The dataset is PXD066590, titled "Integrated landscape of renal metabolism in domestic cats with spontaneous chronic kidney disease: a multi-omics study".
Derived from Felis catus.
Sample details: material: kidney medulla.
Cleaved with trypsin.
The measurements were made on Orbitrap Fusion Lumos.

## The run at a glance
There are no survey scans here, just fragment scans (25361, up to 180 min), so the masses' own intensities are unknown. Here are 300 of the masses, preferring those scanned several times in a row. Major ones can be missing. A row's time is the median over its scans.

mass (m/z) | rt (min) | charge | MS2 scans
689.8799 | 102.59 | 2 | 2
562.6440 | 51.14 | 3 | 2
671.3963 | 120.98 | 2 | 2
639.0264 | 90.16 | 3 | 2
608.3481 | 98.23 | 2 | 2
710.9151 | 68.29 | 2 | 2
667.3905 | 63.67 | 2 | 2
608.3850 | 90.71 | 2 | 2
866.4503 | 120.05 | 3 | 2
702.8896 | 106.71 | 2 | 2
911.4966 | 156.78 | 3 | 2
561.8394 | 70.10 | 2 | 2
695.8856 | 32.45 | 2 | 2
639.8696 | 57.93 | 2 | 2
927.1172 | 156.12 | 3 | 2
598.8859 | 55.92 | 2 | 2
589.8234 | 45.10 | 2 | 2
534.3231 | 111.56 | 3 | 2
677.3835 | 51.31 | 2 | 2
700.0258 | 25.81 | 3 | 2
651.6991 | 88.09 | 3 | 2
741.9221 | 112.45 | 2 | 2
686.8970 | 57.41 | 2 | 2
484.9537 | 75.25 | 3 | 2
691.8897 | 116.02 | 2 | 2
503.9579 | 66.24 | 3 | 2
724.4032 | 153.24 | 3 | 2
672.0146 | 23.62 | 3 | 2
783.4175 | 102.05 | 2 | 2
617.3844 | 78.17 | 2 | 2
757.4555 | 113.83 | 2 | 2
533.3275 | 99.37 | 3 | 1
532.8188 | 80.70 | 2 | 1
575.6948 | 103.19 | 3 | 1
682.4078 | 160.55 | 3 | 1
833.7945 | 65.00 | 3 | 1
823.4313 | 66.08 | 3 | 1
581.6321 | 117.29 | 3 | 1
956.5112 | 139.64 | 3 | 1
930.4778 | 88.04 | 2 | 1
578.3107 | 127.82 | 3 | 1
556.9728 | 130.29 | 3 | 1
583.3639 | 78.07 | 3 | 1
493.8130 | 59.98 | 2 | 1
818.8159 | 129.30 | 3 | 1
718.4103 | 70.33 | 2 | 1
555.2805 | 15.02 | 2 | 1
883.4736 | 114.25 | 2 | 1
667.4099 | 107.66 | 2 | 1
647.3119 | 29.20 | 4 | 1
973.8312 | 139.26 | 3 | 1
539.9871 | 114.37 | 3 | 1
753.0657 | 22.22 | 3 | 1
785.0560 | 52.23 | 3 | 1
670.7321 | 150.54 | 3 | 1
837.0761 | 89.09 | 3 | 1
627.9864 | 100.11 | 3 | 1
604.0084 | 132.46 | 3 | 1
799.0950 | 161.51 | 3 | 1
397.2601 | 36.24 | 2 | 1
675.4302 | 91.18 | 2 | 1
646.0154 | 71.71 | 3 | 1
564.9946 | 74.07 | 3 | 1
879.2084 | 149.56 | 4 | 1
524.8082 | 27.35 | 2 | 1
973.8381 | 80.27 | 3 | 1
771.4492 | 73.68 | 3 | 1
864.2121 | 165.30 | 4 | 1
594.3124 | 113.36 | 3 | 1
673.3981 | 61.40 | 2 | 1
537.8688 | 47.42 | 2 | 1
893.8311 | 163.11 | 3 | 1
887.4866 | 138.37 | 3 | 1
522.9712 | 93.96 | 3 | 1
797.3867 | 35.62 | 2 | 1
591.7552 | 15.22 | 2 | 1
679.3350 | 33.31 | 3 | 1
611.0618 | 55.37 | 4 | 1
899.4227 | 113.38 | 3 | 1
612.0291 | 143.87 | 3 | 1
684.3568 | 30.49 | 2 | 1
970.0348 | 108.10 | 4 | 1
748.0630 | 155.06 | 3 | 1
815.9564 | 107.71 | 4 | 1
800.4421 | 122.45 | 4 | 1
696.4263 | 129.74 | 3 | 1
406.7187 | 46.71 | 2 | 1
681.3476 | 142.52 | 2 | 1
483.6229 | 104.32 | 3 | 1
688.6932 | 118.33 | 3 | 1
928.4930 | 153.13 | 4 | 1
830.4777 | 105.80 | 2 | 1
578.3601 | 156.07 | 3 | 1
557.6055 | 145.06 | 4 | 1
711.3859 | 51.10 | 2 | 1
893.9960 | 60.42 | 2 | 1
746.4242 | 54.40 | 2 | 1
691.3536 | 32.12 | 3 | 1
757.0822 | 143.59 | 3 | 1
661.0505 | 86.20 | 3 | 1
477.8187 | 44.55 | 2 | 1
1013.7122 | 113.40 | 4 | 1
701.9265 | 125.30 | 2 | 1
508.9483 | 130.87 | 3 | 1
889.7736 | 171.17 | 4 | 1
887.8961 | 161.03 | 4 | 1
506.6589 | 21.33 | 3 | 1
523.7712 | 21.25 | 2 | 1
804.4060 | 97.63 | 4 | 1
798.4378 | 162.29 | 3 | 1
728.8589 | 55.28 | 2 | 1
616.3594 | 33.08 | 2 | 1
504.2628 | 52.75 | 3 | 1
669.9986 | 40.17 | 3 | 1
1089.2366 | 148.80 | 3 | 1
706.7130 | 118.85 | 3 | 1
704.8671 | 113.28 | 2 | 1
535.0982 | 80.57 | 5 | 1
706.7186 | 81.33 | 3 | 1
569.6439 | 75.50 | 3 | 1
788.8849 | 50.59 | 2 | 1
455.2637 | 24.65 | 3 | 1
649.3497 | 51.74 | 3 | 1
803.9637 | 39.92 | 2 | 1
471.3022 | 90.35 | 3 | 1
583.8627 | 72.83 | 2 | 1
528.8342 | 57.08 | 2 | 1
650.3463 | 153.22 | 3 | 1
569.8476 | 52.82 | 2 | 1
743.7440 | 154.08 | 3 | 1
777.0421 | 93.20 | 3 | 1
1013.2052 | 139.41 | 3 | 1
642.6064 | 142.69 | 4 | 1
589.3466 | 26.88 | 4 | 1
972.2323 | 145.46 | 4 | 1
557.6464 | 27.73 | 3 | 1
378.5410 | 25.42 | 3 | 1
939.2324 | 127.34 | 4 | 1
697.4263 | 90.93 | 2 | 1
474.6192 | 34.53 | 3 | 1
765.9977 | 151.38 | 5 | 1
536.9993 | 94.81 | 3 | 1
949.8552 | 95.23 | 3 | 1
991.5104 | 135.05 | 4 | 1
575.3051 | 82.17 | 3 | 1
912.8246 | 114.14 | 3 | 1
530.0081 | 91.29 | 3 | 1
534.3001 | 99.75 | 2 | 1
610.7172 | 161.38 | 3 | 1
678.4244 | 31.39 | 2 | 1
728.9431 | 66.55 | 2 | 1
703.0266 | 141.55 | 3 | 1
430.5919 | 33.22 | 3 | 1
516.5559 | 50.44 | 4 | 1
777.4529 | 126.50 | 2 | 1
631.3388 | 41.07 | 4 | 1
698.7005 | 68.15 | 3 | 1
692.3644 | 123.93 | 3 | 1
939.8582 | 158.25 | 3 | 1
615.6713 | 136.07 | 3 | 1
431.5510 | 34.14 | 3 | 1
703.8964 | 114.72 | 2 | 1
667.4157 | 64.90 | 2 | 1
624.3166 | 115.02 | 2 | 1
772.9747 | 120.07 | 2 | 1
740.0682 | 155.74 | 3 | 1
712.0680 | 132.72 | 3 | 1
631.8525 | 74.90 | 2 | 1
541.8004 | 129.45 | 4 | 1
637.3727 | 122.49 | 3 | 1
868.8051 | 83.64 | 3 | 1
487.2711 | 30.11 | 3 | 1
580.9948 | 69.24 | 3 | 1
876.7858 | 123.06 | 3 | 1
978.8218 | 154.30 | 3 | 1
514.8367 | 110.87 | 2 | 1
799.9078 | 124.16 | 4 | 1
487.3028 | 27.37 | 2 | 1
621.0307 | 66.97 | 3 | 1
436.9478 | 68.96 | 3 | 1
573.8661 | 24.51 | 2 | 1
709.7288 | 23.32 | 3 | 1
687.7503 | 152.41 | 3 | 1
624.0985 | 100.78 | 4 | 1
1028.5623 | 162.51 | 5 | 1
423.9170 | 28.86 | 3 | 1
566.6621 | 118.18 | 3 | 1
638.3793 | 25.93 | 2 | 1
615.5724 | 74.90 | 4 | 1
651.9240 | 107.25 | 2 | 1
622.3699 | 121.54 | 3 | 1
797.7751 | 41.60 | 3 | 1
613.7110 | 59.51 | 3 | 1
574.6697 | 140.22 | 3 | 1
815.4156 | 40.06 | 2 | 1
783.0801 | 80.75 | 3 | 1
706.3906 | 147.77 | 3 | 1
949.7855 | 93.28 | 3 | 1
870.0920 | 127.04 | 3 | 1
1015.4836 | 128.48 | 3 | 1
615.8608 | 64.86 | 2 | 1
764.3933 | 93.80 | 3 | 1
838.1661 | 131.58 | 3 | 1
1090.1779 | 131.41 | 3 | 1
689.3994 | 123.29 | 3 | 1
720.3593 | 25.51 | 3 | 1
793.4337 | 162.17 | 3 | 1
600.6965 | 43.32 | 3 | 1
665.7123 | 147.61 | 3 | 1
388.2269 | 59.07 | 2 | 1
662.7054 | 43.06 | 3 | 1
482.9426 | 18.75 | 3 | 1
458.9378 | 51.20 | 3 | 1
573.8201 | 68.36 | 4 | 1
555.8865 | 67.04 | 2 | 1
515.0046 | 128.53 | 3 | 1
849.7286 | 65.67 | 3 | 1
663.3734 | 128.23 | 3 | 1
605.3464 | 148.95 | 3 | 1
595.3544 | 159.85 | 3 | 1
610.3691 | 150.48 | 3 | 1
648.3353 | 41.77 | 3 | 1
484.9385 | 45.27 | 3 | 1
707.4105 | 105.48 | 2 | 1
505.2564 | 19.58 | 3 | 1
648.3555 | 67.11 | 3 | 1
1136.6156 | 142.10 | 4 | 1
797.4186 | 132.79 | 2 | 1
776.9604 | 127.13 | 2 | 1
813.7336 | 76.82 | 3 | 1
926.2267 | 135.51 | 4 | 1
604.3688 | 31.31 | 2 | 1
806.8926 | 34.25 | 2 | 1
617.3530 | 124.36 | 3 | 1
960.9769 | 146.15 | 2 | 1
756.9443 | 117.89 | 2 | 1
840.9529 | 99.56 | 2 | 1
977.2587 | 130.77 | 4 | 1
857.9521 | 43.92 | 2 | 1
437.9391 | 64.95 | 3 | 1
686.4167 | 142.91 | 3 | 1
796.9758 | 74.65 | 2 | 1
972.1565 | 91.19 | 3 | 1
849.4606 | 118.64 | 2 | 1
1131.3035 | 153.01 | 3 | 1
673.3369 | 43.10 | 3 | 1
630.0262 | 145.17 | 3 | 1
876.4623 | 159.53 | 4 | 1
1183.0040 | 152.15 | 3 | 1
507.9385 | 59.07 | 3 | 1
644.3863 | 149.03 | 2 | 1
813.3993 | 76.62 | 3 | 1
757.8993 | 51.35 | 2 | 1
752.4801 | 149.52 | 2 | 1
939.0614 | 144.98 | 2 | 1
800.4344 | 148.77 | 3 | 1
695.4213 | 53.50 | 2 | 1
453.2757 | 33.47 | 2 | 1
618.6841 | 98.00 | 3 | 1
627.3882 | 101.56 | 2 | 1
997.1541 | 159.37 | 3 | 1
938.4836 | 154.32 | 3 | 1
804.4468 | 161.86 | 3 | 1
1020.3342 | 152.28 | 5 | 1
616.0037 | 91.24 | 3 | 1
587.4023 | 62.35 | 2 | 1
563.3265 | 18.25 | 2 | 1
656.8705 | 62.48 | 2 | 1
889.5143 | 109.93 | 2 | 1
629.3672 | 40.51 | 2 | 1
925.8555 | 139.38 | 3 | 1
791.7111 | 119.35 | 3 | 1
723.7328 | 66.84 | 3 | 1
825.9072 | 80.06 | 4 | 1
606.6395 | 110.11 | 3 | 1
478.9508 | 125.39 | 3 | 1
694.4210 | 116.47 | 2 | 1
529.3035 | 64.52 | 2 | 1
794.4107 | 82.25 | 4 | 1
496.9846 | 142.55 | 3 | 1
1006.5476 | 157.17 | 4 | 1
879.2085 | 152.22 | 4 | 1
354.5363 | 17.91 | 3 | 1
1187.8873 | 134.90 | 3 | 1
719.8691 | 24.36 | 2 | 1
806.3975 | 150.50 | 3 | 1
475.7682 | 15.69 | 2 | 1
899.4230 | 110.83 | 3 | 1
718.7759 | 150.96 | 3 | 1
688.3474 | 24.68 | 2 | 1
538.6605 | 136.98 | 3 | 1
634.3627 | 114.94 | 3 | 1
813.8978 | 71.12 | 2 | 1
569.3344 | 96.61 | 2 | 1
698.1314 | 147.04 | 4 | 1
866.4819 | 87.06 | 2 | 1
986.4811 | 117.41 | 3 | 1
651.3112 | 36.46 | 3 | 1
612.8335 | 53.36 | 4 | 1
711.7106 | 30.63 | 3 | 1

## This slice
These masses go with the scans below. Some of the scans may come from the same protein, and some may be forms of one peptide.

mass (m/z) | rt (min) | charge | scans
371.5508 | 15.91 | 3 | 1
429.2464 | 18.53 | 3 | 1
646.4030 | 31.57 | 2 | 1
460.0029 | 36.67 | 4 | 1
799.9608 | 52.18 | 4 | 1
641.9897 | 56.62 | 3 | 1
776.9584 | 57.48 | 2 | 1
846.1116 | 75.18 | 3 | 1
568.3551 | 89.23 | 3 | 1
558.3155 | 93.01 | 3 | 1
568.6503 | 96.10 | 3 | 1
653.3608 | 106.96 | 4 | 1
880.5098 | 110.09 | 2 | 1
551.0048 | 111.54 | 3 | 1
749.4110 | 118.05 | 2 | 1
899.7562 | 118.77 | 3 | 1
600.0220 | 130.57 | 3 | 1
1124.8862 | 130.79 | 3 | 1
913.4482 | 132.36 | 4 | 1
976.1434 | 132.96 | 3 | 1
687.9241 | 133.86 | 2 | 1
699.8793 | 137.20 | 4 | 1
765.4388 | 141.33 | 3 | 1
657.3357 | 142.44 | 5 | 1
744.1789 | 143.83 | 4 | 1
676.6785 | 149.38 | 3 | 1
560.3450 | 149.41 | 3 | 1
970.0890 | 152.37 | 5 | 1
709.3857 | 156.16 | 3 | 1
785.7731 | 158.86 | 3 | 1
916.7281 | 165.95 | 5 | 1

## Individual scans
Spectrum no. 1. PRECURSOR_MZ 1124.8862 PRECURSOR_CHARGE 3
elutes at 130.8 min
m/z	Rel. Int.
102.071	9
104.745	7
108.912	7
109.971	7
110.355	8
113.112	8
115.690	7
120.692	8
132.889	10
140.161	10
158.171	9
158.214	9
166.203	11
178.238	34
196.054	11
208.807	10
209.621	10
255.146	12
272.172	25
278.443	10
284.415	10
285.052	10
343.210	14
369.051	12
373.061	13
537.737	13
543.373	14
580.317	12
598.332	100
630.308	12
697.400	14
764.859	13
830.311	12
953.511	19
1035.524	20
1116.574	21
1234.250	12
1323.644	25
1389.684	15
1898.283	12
Interpretation: (tmt)-VTISC(cam)TGSSSNIGGGNYVSWYQQVPGTAPR
Posterior probability: 0.90
From: a variant or close relative of Ig lambda variable (A0A291NH73)
Peak annotations: y6+ (598.332) | y2+ (272.172) | b11+ (1323.644) | y10+ (1116.574) | b8+ (1035.524) | y9+ (953.511) | y12+ (1389.684) | y3+ (343.210) | y7+ (697.400) | b3+ (543.373) | y6-H2O+ (580.317) | y2-NH3+ (255.146)

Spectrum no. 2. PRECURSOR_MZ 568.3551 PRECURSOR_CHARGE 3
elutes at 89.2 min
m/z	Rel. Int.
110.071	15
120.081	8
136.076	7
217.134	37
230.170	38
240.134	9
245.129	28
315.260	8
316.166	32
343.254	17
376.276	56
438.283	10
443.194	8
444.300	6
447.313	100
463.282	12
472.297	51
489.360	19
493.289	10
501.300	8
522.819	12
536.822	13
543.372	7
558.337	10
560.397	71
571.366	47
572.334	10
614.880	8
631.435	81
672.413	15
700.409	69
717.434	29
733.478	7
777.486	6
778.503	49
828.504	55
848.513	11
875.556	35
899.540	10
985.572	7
Interpretation: no peptide assigned

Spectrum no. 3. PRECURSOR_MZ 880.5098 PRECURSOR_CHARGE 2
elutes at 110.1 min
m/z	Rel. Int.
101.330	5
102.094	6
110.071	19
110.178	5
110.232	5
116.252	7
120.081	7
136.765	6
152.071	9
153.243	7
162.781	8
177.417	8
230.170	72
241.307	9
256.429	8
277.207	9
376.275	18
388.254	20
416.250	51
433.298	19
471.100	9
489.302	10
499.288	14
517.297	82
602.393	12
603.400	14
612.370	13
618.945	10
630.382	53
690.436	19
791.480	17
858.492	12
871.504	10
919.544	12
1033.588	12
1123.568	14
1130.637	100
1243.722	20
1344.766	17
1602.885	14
Interpretation: (tmt)-WTLPNQTSGLGK(tmt)
Posterior probability: 0.99
From: Villin-1 (VIL1, A0ABI7YPH3)
Peak annotations: y9+ (1130.637) | b2+ (517.297) | tag ion (230.170) | b3+ (630.382) | b1+ (416.250) | a1+ (388.254) | y10+ (1243.722) | y2+ (433.298) | y5+ (690.436) | y1+ (376.275) | y11+ (1344.766) | y6+ (791.480) | y4+ (603.400) | b2-H2O+ (499.288) | b3-H2O+ (612.370) | y8+ (1033.588) | y7+ (919.544) | a2+ (489.302) | precursor-H2O++ (871.504)

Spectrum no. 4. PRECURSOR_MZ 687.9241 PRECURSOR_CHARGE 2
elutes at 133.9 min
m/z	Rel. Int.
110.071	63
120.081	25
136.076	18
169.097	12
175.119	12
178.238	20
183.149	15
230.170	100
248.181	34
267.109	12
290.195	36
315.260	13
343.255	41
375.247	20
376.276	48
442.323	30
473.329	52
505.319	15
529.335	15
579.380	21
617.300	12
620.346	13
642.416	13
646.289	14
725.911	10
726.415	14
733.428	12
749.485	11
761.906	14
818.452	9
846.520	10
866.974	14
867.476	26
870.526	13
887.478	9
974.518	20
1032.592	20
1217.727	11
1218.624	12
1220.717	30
Interpretation: (tmt)-LWLEVEK(tmt)
Posterior probability: 0.98
From: Myomesin 3 (MYOM3, A0ABI7YN94)
Peak annotations: tag ion (230.170) | y1+ (376.276) | b1+ (343.255) | y6+ (1032.592) | b2+ (529.335) | y2+ (505.319) | a1+ (315.260) | b5+ (870.526) | b3+ (642.416) | y4+ (733.428) | y5+ (846.520)

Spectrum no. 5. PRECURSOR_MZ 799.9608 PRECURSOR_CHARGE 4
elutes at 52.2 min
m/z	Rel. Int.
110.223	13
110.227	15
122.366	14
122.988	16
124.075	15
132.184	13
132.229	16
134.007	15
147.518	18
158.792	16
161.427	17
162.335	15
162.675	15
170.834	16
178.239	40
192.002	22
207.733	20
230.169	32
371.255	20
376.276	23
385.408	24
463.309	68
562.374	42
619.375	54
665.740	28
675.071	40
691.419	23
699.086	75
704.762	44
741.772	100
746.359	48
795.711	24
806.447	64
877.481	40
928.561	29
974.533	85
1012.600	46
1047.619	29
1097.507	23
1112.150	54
Interpretation: (tmt)-VDVK(tmt)EEK(tmt)PVSGPAAQPADEVSK(tmt)
Posterior probability: 0.90
From: FERM domain-containing protein (EPB41L2, A0ABI7X4X9)
Peak annotations: b15+++ (741.772) | y7+ (974.533) | b14+++ (699.086) | y2+ (463.309) | y5+ (806.447) | b15++ (1112.150) | b11+++ (619.375) | b13++ (1012.600) | y3+ (562.374) | y6+ (877.481) | tag ion (230.169) | b11++ (928.561) | precursor-NH3++++ (795.711) | y1+ (376.276) | y4+ (691.419)

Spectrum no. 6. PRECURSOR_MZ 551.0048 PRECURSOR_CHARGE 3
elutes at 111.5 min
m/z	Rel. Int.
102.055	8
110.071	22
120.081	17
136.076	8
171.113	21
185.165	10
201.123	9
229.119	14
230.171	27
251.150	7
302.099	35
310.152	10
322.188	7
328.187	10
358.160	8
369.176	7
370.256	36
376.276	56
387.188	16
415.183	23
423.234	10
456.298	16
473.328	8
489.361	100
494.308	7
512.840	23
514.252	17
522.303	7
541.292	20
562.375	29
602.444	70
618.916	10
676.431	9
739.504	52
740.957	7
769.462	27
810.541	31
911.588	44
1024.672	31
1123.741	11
Interpretation: IGEDIVITAHILK(tmt)
Posterior probability: 0.99
From: Thioesterase domain-containing protein (ACOT13, A0ABI7ZDU6)
Peak annotations: y2+ (489.361) | y3+ (602.444) | y1+ (376.276) | y4+ (739.504) | y6+ (911.588) | y4++ (370.256) | GED internal (302.099) | y7+ (1024.672) | y5+ (810.541) | y8++ (562.375) | y12++ (769.462) | tag ion (230.171) | b4+ (415.183) | y7++ (512.840) | imm H (110.071) | b2+ (171.113) | a4+ (387.188) | y6++ (456.298) | DI internal (229.119) | y8+ (1123.741) | TAH internal (310.152) | DIV internal (328.187) | y9++ (618.916) | ITAH internal (423.234) | DI-CO internal (201.123) | y10++ (676.431) | imm E (102.055) | EDI internal (358.160) | y11++ (740.957) | AHI internal (322.188) | HI internal (251.150)

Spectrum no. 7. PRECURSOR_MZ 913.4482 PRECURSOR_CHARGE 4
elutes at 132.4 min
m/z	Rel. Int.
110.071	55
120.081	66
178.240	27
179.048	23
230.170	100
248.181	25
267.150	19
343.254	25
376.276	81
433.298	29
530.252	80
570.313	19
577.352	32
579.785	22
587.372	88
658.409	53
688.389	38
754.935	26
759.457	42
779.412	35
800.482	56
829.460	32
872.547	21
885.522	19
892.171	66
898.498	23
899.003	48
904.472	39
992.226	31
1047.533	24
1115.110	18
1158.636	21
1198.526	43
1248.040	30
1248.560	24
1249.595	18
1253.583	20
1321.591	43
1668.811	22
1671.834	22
Interpretation: (tmt)-SPHETYDVYC(cam)YVDHLDGDVFHITAPNK(tmt)
Posterior probability: 0.90
From: Versican core protein (VCAN, A0ABI7Z9G7)
Peak annotations: tag ion (230.170) | y3+ (587.372) | y1+ (376.276) | b7++ (530.252) | imm F (120.081) | imm H (110.071) | y4+ (658.409) | b20++ (1321.591) | b18++ (1198.526) | y5+ (759.457) | b8++ (579.785) | y6+ (872.547)

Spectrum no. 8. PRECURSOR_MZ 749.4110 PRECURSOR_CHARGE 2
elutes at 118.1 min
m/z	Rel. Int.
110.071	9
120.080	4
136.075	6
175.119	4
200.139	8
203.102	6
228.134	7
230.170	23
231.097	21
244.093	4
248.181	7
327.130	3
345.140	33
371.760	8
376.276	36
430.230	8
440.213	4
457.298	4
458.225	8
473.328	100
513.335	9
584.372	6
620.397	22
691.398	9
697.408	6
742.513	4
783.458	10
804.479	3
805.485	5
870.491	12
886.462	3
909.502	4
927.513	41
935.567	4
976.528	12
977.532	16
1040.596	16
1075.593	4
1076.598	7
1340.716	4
Interpretation: TENLLGSYFPK(tmt)
Posterior probability: 0.99
From: Proteasome activator complex subunit 1 (PSME1, A0ABI7ZZE2)
Peak annotations: y2+ (473.328) | y6+ (927.513) | y1+ (376.276) | b3+ (345.140) | tag ion (230.170) | y3+ (620.397) | b2+ (231.097) | y7+ (1040.596) | y5+ (870.491) | y4+ (783.458) | b4+ (458.225) | a4+ (430.230) | NL-CO internal (200.139) | NL internal (228.134) | imm Y (136.075) | a2+ (203.102) | y6-H2O+ (909.502) | EN internal (244.093) | imm F (120.080) | b4-H2O+ (440.213) | b3-H2O+ (327.130)

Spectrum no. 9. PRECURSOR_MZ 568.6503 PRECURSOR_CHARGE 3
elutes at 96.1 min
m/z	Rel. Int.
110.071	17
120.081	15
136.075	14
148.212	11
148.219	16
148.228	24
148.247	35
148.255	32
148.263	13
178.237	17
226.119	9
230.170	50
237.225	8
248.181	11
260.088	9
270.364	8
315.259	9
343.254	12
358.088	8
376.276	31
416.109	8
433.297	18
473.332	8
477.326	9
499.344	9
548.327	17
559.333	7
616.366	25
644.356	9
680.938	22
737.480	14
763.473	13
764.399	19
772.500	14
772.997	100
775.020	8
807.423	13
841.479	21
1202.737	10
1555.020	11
Interpretation: (tmt)-LWSPQVSEDGK(tmt)
Posterior probability: 0.99
From: PDZ and LIM domain protein 3 (PDLIM3, A0ABI7X2V7)
Peak annotations: tag ion (230.170) | y1+ (376.276) | b3+ (616.366) | b5+ (841.479) | y5+ (764.399) | y2+ (433.297) | y3+ (548.327) | b1+ (343.254) | a1+ (315.259)

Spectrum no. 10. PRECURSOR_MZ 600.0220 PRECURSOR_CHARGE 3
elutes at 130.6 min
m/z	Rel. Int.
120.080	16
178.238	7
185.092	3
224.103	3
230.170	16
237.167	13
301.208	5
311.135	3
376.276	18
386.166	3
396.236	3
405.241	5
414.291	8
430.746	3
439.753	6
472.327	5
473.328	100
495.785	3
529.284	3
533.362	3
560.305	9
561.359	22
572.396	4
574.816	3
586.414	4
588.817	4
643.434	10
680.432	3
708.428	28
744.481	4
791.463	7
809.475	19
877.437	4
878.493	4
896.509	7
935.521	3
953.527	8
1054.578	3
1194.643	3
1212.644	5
Interpretation: (tmt)-AIFFTSGTTGLPK(tmt)
Posterior probability: 0.99
From: medium-chain acyl-CoA ligase (ACSM1, A0ABI7Z394)
Peak annotations: y2+ (473.328) | b4+ (708.428) | b3+ (561.359) | b5+ (809.475) | y1+ (376.276) | tag ion (230.170) | imm F (120.080) | y2++ (237.167) | y4+ (643.434) | b7+ (953.527) | b2+ (414.291) | b6+ (896.509) | b5-H2O+ (791.463) | b10+ (1212.644) | b1+ (301.208) | b6-H2O+ (878.493) | y3+ (586.414) | y5+ (744.481) | b10-H2O+ (1194.643) | a4+ (680.432) | b7-H2O+ (935.521) | a3+ (533.362) | b8+ (1054.578)

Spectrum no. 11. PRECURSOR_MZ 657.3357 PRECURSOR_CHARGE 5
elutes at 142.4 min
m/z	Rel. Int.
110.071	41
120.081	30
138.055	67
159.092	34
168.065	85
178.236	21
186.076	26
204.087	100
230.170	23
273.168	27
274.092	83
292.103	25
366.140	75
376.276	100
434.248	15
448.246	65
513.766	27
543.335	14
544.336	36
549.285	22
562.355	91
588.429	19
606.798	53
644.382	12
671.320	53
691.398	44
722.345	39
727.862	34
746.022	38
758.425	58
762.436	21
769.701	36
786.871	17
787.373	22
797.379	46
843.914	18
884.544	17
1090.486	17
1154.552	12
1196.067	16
Interpretation: (tmt)-VDTVNHMADELINSGHSDAATIAEWK(tmt)
Posterior probability: 0.99
From: Spectrin beta chain (SPTBN1, A0ABI7VRP5)
Peak annotations: y1+ (376.276) | y2+ (562.355) | b6++ (448.246) | b5+ (758.425) | b9++ (606.798) | b10++ (671.320) | y3+ (691.398) | imm H (110.071) | b18+++ (722.345) | b19+++ (746.022) | b20+++ (769.701) | b11++ (727.862) | imm W (159.092) | b7++ (513.766) | y2-NH3++ (273.168) | tag ion (230.170) | b8++ (549.285) | y4+ (762.436) | b21-NH3++ (1196.067) | b4+ (644.382)

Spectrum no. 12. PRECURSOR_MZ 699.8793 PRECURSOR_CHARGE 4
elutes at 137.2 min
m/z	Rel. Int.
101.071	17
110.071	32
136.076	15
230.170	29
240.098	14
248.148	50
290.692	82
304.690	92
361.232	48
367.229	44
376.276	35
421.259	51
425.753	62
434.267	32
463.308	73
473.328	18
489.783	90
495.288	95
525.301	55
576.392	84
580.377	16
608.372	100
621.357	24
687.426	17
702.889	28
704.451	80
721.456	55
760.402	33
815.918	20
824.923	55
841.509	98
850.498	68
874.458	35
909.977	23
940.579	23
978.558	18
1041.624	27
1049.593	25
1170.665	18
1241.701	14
Interpretation: (tmt)-HQILEQAVEDYAETVHQLSK(tmt)
Posterior probability: 0.99
From: Spectrin beta chain (SPTBN1, A0ABI7VRP5)
Peak annotations: b3+ (608.372) | y5+ (841.509) | b2+ (495.288) | b3++ (304.690) | b6++ (489.783) | y3+ (576.392) | y4+ (704.451) | y2+ (463.308) | b5+ (850.498) | b5++ (425.753) | y12++ (824.923) | b7++ (525.301) | b4+ (721.456) | y5++ (421.259) | b2++ (248.148) | b4++ (361.232) | b1+ (367.229) | y1+ (376.276) | y13++ (874.458) | y11++ (760.402) | imm H (110.071) | tag ion (230.170) | y10++ (702.889) | y7+ (1041.624) | b7+ (1049.593) | y9++ (621.357) | y6+ (940.579) | y14++ (909.977) | y12-H2O++ (815.918) | b6+ (978.558) | y8+ (1170.665) | imm Q (101.071) | y4-NH3+ (687.426) | a3+ (580.377) | imm Y (136.076) | y9+ (1241.701)

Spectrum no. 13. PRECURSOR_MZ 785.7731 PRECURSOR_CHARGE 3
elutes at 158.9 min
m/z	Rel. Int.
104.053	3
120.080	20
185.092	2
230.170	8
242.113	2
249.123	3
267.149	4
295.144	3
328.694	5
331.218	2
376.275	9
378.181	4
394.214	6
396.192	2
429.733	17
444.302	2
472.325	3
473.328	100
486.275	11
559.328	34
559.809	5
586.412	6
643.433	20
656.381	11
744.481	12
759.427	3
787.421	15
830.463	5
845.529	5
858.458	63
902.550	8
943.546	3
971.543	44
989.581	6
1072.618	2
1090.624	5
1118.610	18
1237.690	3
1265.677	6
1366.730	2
Compared with scan 10, this peptide measures about 557.25 Da heavier. Shared peaks include scan 10's y1+, y2+, y3+, y4+ and y5+. Shifted by that mass: that scan's b1+ to 858.458 (b6+ here), b2+ to 971.543 (b7+ here), b3+ to 1118.610 (b8+ here), b4+ to 1265.677 (b9+ here), b5+ to 1366.730 (b10+ here).
Interpretation: (tmt)-TLDPMAIFFTSGTTGLPK(tmt)
Posterior probability: 0.99
From: medium-chain acyl-CoA ligase (ACSM1, A0ABI7Z394)
Peak annotations: y2+ (473.328) | b6+ (858.458) | b7+ (971.543) | b3+ (559.328) | imm F (120.080) | y4+ (643.433) | b8+ (1118.610) | b5+ (787.421) | y5+ (744.481) | b4+ (656.381) | y1+ (376.275) | tag ion (230.170) | y7+ (902.550) | y3+ (586.412) | y8+ (989.581) | b9+ (1265.677) | y6+ (845.529) | a6+ (830.463) | y9+ (1090.624) | FF-CO internal (267.149) | FFT-H2O internal (378.181) | a7+ (943.546) | imm M (104.053) | a5+ (759.427) | FT internal (249.123) | FF internal (295.144) | y10+ (1237.690) | y9-H2O+ (1072.618) | FFT internal (396.192) | b10+ (1366.730) | b2+ (444.302) | b1+ (331.218)

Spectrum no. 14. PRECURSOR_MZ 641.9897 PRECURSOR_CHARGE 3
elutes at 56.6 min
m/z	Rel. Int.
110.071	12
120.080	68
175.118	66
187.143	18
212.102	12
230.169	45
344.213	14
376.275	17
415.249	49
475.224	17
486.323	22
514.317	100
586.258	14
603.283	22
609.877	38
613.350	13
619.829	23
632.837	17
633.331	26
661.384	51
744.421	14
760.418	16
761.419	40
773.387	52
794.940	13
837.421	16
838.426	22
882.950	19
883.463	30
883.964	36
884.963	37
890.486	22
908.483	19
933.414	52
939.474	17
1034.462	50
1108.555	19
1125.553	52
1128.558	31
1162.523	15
Interpretation: (tmt)-ANVFTQTC(cam)GLQQGDR
Posterior probability: 0.99
From: medium-chain acyl-CoA ligase (ACSM1, A0ABI7Z394)
Peak annotations: b3+ (514.317) | imm F (120.080) | y1+ (175.118) | y8+ (933.414) | y7+ (773.387) | b4+ (661.384) | y9+ (1034.462) | b2+ (415.249) | tag ion (230.169) | b6+ (890.486) | a3+ (486.323) | y5+ (603.283) | y4+ (475.224) | y10+ (1162.523) | b5-H2O+ (744.421) | y5-NH3+ (586.258)

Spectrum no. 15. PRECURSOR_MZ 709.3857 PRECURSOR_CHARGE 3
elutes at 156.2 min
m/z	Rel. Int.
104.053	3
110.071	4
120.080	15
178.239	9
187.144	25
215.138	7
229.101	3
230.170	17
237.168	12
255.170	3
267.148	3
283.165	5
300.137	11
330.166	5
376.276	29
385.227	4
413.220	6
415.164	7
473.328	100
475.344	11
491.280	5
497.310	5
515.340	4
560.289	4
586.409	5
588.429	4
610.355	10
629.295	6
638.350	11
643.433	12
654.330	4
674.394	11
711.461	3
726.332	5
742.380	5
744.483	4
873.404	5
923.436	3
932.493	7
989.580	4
Relative to scan 13, this peptide measures about 229.16 Da lighter. Shared peaks include scan 13's y1+, y2+, y3+, y4+, y5+ and y8+. Shifted by that mass: scan 13's b2+ to 215.138, b3+ to 330.166, b6+ to 629.295, b7+ to 742.380.
Interpretation: TLDPMAIFFTSGTTGLPK(tmt)
Posterior probability: 0.99
From: medium-chain acyl-CoA ligase (ACSM1, A0ABI7Z394)
Peak annotations: y2+ (473.328) | y1+ (376.276) | a2+ (187.144) | tag ion (230.170) | imm F (120.080) | y4+ (643.433) | y2++ (237.168) | PMA internal (300.137) | b2+ (215.138) | DPMA internal (415.164) | b6+ (629.295) | PMAI internal (413.220) | b7+ (742.380) | b3+ (330.166) | y3+ (586.409) | PMAIF internal (560.289) | y5+ (744.483) | y8+ (989.580) | PM internal (229.101) | imm M (104.053)

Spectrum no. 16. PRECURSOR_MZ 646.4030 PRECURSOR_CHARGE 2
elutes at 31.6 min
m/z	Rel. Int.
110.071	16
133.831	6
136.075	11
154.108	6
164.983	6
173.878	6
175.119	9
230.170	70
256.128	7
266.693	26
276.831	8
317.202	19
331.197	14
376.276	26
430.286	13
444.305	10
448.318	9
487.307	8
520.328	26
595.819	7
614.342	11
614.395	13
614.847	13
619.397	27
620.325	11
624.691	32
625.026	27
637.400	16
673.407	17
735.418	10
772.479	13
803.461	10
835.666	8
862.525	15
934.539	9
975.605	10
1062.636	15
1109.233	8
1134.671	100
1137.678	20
Interpretation: (tmt)-SLASAISGK(tmt)
Posterior probability: 0.95
From: Tubulin tyrosine ligase like 4 (TTLL4, A0ABI7XZ00)
Peak annotations: tag ion (230.170) | y3+ (520.328) | y1+ (376.276) | b1+ (317.202) | precursor-H2O++ (637.400) | y7+ (862.525) | b6+ (772.479) | b2+ (430.286) | y8+ (975.605)

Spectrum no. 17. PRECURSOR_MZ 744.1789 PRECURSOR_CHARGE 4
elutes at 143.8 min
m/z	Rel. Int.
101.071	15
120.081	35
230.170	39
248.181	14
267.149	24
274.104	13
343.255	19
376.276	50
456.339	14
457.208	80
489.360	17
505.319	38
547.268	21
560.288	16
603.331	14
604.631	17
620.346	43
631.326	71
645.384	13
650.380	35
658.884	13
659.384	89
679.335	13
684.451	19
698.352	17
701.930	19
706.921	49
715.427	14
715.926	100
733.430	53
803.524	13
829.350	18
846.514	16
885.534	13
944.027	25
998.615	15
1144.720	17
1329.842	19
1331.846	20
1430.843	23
Interpretation: (tmt)-IK(tmt)PGSMGTSIPPFDIQIIDEK(tmt)
Posterior probability: 0.90
From: medium-chain acyl-CoA ligase (ACSM1, A0ABI7Z394)
Peak annotations: b10++ (715.926) | b9++ (659.384) | PPFD internal (457.208) | y4+ (733.430) | y1+ (376.276) | b10-H2O++ (706.921) | y3+ (620.346) | tag ion (230.170) | y2+ (505.319) | b9-H2O++ (650.380) | imm F (120.081) | b14++ (944.027) | b10+ (1430.843) | b1+ (343.255) | PPFDIQ internal (698.352) | y5+ (846.514) | imm Q (101.071) | y4-H2O+ (715.427)

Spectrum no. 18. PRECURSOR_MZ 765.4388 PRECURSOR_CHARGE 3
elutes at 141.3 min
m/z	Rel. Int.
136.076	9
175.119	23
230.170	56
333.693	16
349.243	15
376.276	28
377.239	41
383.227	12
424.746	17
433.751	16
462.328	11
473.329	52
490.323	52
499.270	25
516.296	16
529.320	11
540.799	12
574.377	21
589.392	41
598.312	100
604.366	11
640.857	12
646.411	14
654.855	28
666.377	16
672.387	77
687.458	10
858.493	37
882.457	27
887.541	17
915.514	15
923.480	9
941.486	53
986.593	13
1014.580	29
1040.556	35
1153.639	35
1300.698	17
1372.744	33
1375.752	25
Interpretation: (tmt)-GLEHVTVDDLVAEITPK(tmt)
Posterior probability: 0.99
From: Transcription and mRNA export factor ENY2 (ENY2, A0ABI7WH25)
Peak annotations: b9++ (598.312) | tag ion (230.170) | y2+ (473.329) | b10++ (654.855) | y1+ (376.276) | y3+ (574.377) | y6+ (887.541) | b6-H2O++ (424.746) | b4+ (666.377) | b6++ (433.751) | b4++ (333.693) | b8++ (540.799) | b5++ (383.227) | b3+ (529.320) | y4+ (687.458)
Apparently also in the isolation window: (tmt)-FLVGPDGVPLMR/2 at m/z 765.44, with y1+ (175.119) | b2+ (490.323) | y4+ (516.296) | b3+ (589.392) | b4+ (646.411) | y6+ (672.387) | b6+ (858.493) | b7+ (915.514) | y9+ (941.486) | b8+ (1014.580) | y10+ (1040.556) | y11+ (1153.639)

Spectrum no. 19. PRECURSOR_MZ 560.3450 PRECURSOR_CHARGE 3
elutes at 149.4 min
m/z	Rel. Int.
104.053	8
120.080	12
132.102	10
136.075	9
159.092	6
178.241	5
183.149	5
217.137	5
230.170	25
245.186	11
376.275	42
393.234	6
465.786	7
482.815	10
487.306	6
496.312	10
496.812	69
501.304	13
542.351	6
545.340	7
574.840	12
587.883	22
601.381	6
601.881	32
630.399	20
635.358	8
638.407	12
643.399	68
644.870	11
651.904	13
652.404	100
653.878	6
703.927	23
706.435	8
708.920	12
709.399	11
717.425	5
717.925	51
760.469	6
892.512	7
Interpretation: (tmt)-YLEK(tmt)PITMLL
Posterior probability: 0.99
From: Acetyltransferase component of pyruvate dehydrogenase complex (DLAT, A0ABI7ZC99)
Peak annotations: b7++ (652.404) | b4++ (496.812) | b7-H2O++ (643.399) | b8++ (717.925) | b6++ (601.881) | tag ion (230.170) | b8-H2O++ (708.920) | y2+ (245.186) | y1+ (132.102) | imm Y (136.075) | imm M (104.053) | b3+ (635.358) | b5++ (545.340) | EK(tmt) internal (487.306) | b1+ (393.234)

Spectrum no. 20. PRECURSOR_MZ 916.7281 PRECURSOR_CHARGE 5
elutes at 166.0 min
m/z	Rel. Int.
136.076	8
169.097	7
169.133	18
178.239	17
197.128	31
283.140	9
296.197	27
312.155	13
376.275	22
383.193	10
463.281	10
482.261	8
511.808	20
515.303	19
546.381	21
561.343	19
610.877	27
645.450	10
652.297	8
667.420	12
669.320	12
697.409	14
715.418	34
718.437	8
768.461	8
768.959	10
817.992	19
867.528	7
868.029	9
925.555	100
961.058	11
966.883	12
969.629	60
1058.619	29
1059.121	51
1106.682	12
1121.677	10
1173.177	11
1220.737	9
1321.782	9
Interpretation: (tmt)-VADLSPIPVVLYSVPANTGLDLPVDAVVTLSQHPNIVGIK(tmt)
Posterior probability: 0.90
From: 4-hydroxy-2-oxoglutarate aldolase, mitochondrial (HOGA1, A0ABI7Y803)
Peak annotations: b7+ (925.555) | y7+ (969.629) | y18++ isotope (1059.121) | b5+ (715.418) | PV internal (197.128) | y18++ (1058.619) | PVV internal (296.197) | y1+ (376.275) | y3+ (546.381) | y13++ (817.992) | b3+ (515.303) | PV-CO internal (169.133) | b5-H2O+ (697.409) | PVD internal (312.155) | y8+ (1106.682) | PVDA internal (383.193) | y4+ (645.450) | y12++ isotope (768.959) | b9+ (1121.677) | PAN internal (283.140) | b10+ (1220.737) | y10+ (1321.782) | y14++ isotope (868.029) | y12++ (768.461) | imm Y (136.076) | PVDAV internal (482.261) | y14++ (867.528) | PA internal (169.097)

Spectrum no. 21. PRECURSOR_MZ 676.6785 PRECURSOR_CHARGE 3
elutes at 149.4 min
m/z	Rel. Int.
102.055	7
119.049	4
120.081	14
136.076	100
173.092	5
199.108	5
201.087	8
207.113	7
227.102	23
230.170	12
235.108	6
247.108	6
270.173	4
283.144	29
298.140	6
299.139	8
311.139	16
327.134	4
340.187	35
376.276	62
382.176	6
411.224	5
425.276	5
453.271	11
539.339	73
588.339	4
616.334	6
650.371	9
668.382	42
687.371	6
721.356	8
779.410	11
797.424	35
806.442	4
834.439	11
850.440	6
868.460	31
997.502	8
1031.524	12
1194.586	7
Interpretation: no peptide assigned

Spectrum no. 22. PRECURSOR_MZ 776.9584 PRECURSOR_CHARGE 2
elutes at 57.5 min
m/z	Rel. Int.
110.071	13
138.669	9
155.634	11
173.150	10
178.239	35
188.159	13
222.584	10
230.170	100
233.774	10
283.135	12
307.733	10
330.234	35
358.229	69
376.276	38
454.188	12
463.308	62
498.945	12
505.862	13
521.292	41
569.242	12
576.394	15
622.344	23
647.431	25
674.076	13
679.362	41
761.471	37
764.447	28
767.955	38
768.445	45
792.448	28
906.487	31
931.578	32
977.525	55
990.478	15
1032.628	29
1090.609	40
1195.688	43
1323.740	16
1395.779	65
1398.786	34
Interpretation: (tmt)-QYTGINAISK(tmt)
Posterior probability: 0.99
From: Actin related protein 3 (ACTR3, A0ABI7YWM1)
Peak annotations: tag ion (230.170) | b1+ (358.229) | y2+ (463.308) | b7+ (977.525) | precursor-NH3++ (768.445) | y9+ (1195.688) | b4+ (679.362) | b2+ (521.292) | b8+ (1090.609) | y1+ (376.276) | precursor-H2O++ (767.955) | y5+ (761.471) | a1+ (330.234) | y7+ (931.578) | b6+ (906.487) | y8+ (1032.628) | b5+ (792.448) | a5+ (764.447) | y4+ (647.431) | b3+ (622.344) | y3+ (576.394)

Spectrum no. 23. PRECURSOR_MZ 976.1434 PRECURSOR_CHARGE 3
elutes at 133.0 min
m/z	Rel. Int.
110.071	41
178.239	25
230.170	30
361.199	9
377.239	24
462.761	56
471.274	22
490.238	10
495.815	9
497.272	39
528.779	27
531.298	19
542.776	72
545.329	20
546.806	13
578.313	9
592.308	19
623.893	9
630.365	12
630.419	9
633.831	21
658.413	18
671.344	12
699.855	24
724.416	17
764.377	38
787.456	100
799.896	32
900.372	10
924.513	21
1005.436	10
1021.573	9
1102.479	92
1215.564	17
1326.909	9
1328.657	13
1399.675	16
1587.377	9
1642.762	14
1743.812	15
Interpretation: (tmt)-FPALEHC(cam)VTGGEALLPEEQEEWR
Posterior probability: 0.99
From: medium-chain acyl-CoA ligase (ACSM1, A0ABI7Z394)
Peak annotations: b5+ (787.456) | y8+ (1102.479) | b7++ (542.776) | b6++ (462.761) | imm H (110.071) | b12++ (764.377) | b13++ (799.896) | tag ion (230.170) | b1+ (377.239) | b11++ (699.855) | b6+ (924.513) | b9-H2O++ (633.831) | b3+ (545.329) | b8++ (592.308) | b4+ (658.413) | y9+ (1215.564) | y11+ (1399.675) | y15+ (1743.812) | y14+ (1642.762) | y10+ (1328.657) | b10++ (671.344) | y7+ (1005.436) | y3+ (490.238) | y2+ (361.199) | a4+ (630.419)

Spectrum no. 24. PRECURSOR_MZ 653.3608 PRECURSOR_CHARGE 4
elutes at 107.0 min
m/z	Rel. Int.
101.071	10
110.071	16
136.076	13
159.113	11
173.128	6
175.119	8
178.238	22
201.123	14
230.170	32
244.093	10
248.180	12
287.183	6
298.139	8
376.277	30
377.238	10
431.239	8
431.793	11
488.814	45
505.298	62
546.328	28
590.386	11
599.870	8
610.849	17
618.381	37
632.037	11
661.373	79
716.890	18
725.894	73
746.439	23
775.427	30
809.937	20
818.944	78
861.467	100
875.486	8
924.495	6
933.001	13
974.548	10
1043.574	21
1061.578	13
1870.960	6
Interpretation: (tmt)-FQIQDISVETEDNK(tmt)EK(tmt)
Posterior probability: 0.99
From: Spectrin beta chain (SPTBN1, A0ABI7VRP5)
Peak annotations: b5+ (861.467) | y7++ (661.373) | y10++ (818.944) | y8++ (725.894) | b2+ (505.298) | y4++ (488.814) | b3+ (618.381) | tag ion (230.170) | y1+ (376.277) | y9++ (775.427) | y5++ (546.328) | b4+ (746.439) | b7-H2O+ (1043.574) | y10-H2O++ (809.937) | y8-H2O++ (716.890) | y6++ (610.849) | IS internal (201.123) | y12++ (933.001) | b7+ (1061.578) | a3+ (590.386) | y3++ (431.793) | b1+ (377.238) | QD internal (244.093) | imm Q (101.071) | b6+ (974.548) | y11++ (875.486) | y12-NH3++ (924.495) | IS-CO internal (173.128)

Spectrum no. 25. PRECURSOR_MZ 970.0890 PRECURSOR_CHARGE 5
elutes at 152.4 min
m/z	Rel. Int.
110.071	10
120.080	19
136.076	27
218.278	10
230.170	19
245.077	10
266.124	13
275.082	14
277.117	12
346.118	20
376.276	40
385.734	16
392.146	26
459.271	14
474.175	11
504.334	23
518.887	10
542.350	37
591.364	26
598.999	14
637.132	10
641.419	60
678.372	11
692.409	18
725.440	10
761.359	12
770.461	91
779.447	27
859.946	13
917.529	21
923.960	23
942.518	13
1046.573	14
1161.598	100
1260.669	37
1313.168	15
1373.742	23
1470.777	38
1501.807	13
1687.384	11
Interpretation: (tmt)-QALVEFEDVLGAC(cam)NAVNYAADNQIYIAGHPAFVNYSTSQK(tmt)
Posterior probability: 0.90
From: RRM domain-containing protein (HNRNPL, A0ABI8AAQ4)
Peak annotations: b8+ (1161.598) | b5+ (770.461) | b4+ (641.419) | y1+ (376.276) | y11+ (1470.777) | b9+ (1260.669) | b3+ (542.350) | y5+ (779.447) | imm Y (136.076) | FED internal (392.146) | y3+ (591.364) | y2+ (504.334) | b10+ (1373.742) | b6+ (917.529) | AC(cam)N internal (346.118) | tag ion (230.170) | imm F (120.080) | y4+ (692.409) | C(cam)N internal (275.082) | b7+ (1046.573) | b12+ (1501.807) | y6+ (942.518) | y14-NH3++ (859.946) | AGH internal (266.124) | EF internal (277.117) | imm H (110.071) | ED internal (245.077)

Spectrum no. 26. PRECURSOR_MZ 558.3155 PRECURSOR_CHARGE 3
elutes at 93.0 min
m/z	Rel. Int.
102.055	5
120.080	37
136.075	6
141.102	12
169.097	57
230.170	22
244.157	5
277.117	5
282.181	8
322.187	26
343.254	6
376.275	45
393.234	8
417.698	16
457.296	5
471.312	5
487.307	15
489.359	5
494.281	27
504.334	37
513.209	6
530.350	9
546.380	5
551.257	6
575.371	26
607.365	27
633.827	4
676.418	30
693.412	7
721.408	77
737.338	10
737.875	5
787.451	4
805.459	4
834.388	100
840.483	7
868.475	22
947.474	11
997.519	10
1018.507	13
Interpretation: (tmt)-YTLNFETAQK(tmt)
Posterior probability: 0.99
From: Versican core protein (VCAN, A0ABI7Z9G7)
Peak annotations: b4+ (721.408) | y1+ (376.275) | y2+ (504.334) | imm F (120.080) | y4+ (676.418) | b2+ (494.281) | b3+ (607.365) | y3+ (575.371) | b5+ (868.475) | tag ion (230.170) | y2-NH3+ (487.307) | b6+ (997.519) | b1+ (393.234) | a5+ (840.483) | a4+ (693.412) | imm Y (136.075) | imm E (102.055) | y2-NH3++ (244.157) | FE internal (277.117) | y5+ (805.459) | y5-H2O+ (787.451)

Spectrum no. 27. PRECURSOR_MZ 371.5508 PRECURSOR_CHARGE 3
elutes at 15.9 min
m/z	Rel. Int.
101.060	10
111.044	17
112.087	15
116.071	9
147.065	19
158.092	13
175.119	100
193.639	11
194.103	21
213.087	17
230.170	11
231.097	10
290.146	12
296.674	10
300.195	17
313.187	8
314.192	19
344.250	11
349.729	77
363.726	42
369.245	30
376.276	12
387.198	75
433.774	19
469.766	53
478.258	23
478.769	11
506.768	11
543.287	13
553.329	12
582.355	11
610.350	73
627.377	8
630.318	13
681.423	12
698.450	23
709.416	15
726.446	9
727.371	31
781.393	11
Interpretation: (tmt)-RPSGVPDR
Posterior probability: 0.99
From: Ig lambda variable (A0A291NH73)
Peak annotations: y1+ (175.119) | y3+ (387.198) | b4-NH3+ (610.350) | b7++ (469.766) | b5++ (363.726) | y7+ (727.371) | a5+ (698.450) | y3++ (194.103) | b4++ (314.192) | PD internal (213.087) | b5-NH3+ (709.416) | imm R-NH3 (112.087) | y5+ (543.287) | y1-NH3+ (158.092) | y6+ (630.318) | y2+ (290.146) | b3-NH3+ (553.329) | tag ion (230.170) | b1++ (193.639) | b5+ (726.446) | b4+ (627.377)

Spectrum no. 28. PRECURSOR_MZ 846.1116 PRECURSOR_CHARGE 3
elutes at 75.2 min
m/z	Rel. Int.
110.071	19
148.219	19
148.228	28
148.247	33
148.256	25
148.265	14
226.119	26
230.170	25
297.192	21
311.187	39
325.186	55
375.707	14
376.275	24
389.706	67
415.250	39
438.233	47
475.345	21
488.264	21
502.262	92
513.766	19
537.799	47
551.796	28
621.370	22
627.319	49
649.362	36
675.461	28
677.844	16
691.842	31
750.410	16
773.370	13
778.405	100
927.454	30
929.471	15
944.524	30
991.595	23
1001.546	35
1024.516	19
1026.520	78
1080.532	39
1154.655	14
Interpretation: (tmt)-IVSSNDVGHDEYSTQSLVK(tmt)
Posterior probability: 0.90
From: Spectrin beta chain (SPTBN1, A0ABI7VRP5)
Peak annotations: b10++ (627.319) | b8+ (1001.546) | b11++ (691.842) | b7+ (944.524) | y4+ (675.461) | tag ion (230.170) | y1+ (376.275) | y7+ (991.595) | y2+ (475.345) | imm H (110.071) | y8+ (1154.655) | b12++ (773.370)

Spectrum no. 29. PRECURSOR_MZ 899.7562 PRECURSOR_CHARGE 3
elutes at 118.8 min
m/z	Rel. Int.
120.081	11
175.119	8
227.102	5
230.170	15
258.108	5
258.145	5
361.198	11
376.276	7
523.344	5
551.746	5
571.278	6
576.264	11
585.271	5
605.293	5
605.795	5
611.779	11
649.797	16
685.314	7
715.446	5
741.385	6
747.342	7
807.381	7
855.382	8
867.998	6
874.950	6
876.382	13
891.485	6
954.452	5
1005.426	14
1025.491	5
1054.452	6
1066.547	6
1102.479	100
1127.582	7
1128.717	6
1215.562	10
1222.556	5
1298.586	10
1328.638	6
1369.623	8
Relative to scan 23, the neutral mass is about 229.16 Da lighter. The peaks in common include scan 23's y2+, y7+, y8+, y9+ and y10+. Moved by the same mass, divided by the ion's charge: scan 23's b11++ to 585.271, b12++ to 649.797, b13++ to 685.314.
Interpretation: FPALEHC(cam)VTGGEALLPEEQEEWR
Posterior probability: 0.99
From: medium-chain acyl-CoA ligase (ACSM1, A0ABI7Z394)
Peak annotations: y8+ (1102.479) | b12++ (649.797) | y7+ (1005.426) | y6+ (876.382) | y2+ (361.198) | imm F (120.081) | b11-H2O++ (576.264) | b12+ (1298.586) | y9+ (1215.562) | b7+ (855.382) | b13+ (1369.623) | y1+ (175.119) | y5+ (747.342) | b13++ (685.314) | y10+ (1328.638) | b8+ (954.452) | EQ internal (258.108) | y8++ (551.746) | PE internal (227.102) | VTG internal (258.145) | b11++ (585.271)

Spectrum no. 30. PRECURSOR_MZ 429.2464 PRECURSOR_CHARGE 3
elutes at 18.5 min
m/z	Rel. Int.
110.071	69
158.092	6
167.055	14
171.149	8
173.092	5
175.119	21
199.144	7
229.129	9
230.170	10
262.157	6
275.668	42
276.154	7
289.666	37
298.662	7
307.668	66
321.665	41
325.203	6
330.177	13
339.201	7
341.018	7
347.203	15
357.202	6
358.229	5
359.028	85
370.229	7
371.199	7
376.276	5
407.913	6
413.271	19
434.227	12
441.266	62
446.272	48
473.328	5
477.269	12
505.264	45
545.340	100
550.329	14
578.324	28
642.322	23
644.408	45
Interpretation: (tmt)-M(ox)GAHVVVTAR
Posterior probability: 0.99
From: 11-beta-hydroxysteroid dehydrogenase 1 (HSD11B1, A0ABI7W8E6)
Peak annotations: y5+ (545.340) | imm H (110.071) | b3-CH4SO+ (441.266) | y4+ (446.272) | b3+ (505.264) | y6+ (644.408) | b4++ (321.665) | b4-CH4SO+ (578.324) | b4+ (642.322) | y1+ (175.119) | y3+ (347.203) | y3-NH3+ (330.177) | b2+ (434.227) | a3+ (477.269) | tag ion (230.170) | y2-NH3+ (229.129) | VV-CO internal (171.149) | b5++ (371.199) | b2-CH4SO+ (370.229) | VV internal (199.144) | y1-NH3+ (158.092) | precursor-CH4SO+++ (407.913) | TA internal (173.092)

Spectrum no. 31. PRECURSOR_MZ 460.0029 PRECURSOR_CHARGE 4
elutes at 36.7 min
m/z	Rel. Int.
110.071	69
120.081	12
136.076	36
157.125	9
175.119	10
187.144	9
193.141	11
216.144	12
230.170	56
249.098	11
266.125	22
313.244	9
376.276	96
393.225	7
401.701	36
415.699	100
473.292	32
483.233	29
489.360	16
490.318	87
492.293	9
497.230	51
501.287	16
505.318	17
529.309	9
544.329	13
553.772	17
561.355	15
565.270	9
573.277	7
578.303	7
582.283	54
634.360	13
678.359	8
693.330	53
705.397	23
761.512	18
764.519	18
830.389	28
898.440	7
Interpretation: HQAQIDHYLGLANK(tmt)
Posterior probability: 0.99
From: Reticulon (RTN4, A0ABI7VQU4)
Peak annotations: b7++ (415.699) | y1+ (376.276) | y2+ (490.318) | imm H (110.071) | tag ion (230.170) | b10++ (582.283) | b6+ (693.330) | b8++ (497.230) | imm Y (136.076) | y2-NH3+ (473.292) | b7+ (830.389) | b2+ (266.125) | b9++ (553.772) | y3+ (561.355) | y3-NH3+ (544.329) | b2-NH3+ (249.098) | b5+ (578.303) | b10-H2O++ (573.277)

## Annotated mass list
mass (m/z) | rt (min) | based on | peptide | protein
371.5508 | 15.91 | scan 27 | (tmt)-RPSGVPDR | Ig lambda variable (A0A291NH73)
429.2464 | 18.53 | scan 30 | (tmt)-M(ox)GAHVVVTAR | HSD11B1
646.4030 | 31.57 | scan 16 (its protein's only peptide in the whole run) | (tmt)-SLASAISGK(tmt) | TTLL4 (rests on one peptide)
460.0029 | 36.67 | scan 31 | HQAQIDHYLGLANK(tmt) | RTN4
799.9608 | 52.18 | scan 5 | (tmt)-VDVK(tmt)EEK(tmt)PVSGPAAQPADEVSK(tmt) | EPB41L2
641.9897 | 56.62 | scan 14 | (tmt)-ANVFTQTC(cam)GLQQGDR | ACSM1
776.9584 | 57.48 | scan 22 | (tmt)-QYTGINAISK(tmt) | ACTR3
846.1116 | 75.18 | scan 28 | (tmt)-IVSSNDVGHDEYSTQSLVK(tmt) | SPTBN1
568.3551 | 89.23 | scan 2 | not assigned | -
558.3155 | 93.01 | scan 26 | (tmt)-YTLNFETAQK(tmt) | VCAN
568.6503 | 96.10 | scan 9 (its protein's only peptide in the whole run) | (tmt)-LWSPQVSEDGK(tmt) | PDLIM3 (rests on one peptide)
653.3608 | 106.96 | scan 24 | (tmt)-FQIQDISVETEDNK(tmt)EK(tmt) | SPTBN1
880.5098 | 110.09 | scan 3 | (tmt)-WTLPNQTSGLGK(tmt) | VIL1
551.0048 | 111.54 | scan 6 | IGEDIVITAHILK(tmt) | ACOT13
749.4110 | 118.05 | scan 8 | TENLLGSYFPK(tmt) | PSME1
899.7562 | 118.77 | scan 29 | FPALEHC(cam)VTGGEALLPEEQEEWR | ACSM1
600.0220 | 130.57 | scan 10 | (tmt)-AIFFTSGTTGLPK(tmt) | ACSM1
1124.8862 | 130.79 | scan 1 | (tmt)-VTISC(cam)TGSSSNIGGGNYVSWYQQVPGTAPR | a variant or close relative of Ig lambda variable (A0A291NH73)
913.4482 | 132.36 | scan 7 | (tmt)-SPHETYDVYC(cam)YVDHLDGDVFHITAPNK(tmt) | VCAN
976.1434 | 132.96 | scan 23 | (tmt)-FPALEHC(cam)VTGGEALLPEEQEEWR | ACSM1
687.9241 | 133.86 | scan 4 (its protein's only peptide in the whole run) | (tmt)-LWLEVEK(tmt) | MYOM3 (rests on one peptide)
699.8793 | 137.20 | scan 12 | (tmt)-HQILEQAVEDYAETVHQLSK(tmt) | SPTBN1
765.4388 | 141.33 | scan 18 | (tmt)-GLEHVTVDDLVAEITPK(tmt) | ENY2
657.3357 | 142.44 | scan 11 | (tmt)-VDTVNHMADELINSGHSDAATIAEWK(tmt) | SPTBN1
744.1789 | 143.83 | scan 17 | (tmt)-IK(tmt)PGSMGTSIPPFDIQIIDEK(tmt) | ACSM1
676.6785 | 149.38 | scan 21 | not assigned | -
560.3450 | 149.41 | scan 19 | (tmt)-YLEK(tmt)PITMLL | DLAT
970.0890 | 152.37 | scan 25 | (tmt)-QALVEFEDVLGAC(cam)NAVNYAADNQIYIAGHPAFVNYSTSQK(tmt) | HNRNPL
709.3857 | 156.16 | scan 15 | TLDPMAIFFTSGTTGLPK(tmt) | ACSM1
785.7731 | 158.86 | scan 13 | (tmt)-TLDPMAIFFTSGTTGLPK(tmt) | ACSM1
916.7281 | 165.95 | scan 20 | (tmt)-VADLSPIPVVLYSVPANTGLDLPVDAVVTLSQHPNIVGIK(tmt) | HOGA1

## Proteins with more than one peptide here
- Scans 1 and 27: 2 peptides of Ig lambda variable (A0A291NH73) or of its close relatives.
- Scans 7 and 26: 2 peptides of Versican core protein (VCAN, A0ABI7Z9G7). These scans cover residues 162-171 and 235-261 of its 3425 residues.
- Scans 10, 13, 14, 15, 17, 23 and 29: 5 peptides of medium-chain acyl-CoA ligase (ACSM1, A0ABI7Z394). These scans cover residues 99-113, 217-234, 334-356 and 384-404 of its 577 residues.
- Scans 11, 12, 24 and 28: 4 peptides of Spectrin beta chain (SPTBN1, A0ABI7VRP5). These scans cover residues 144-159, 753-771, 1621-1640 and 1742-1767 of its 2351 residues.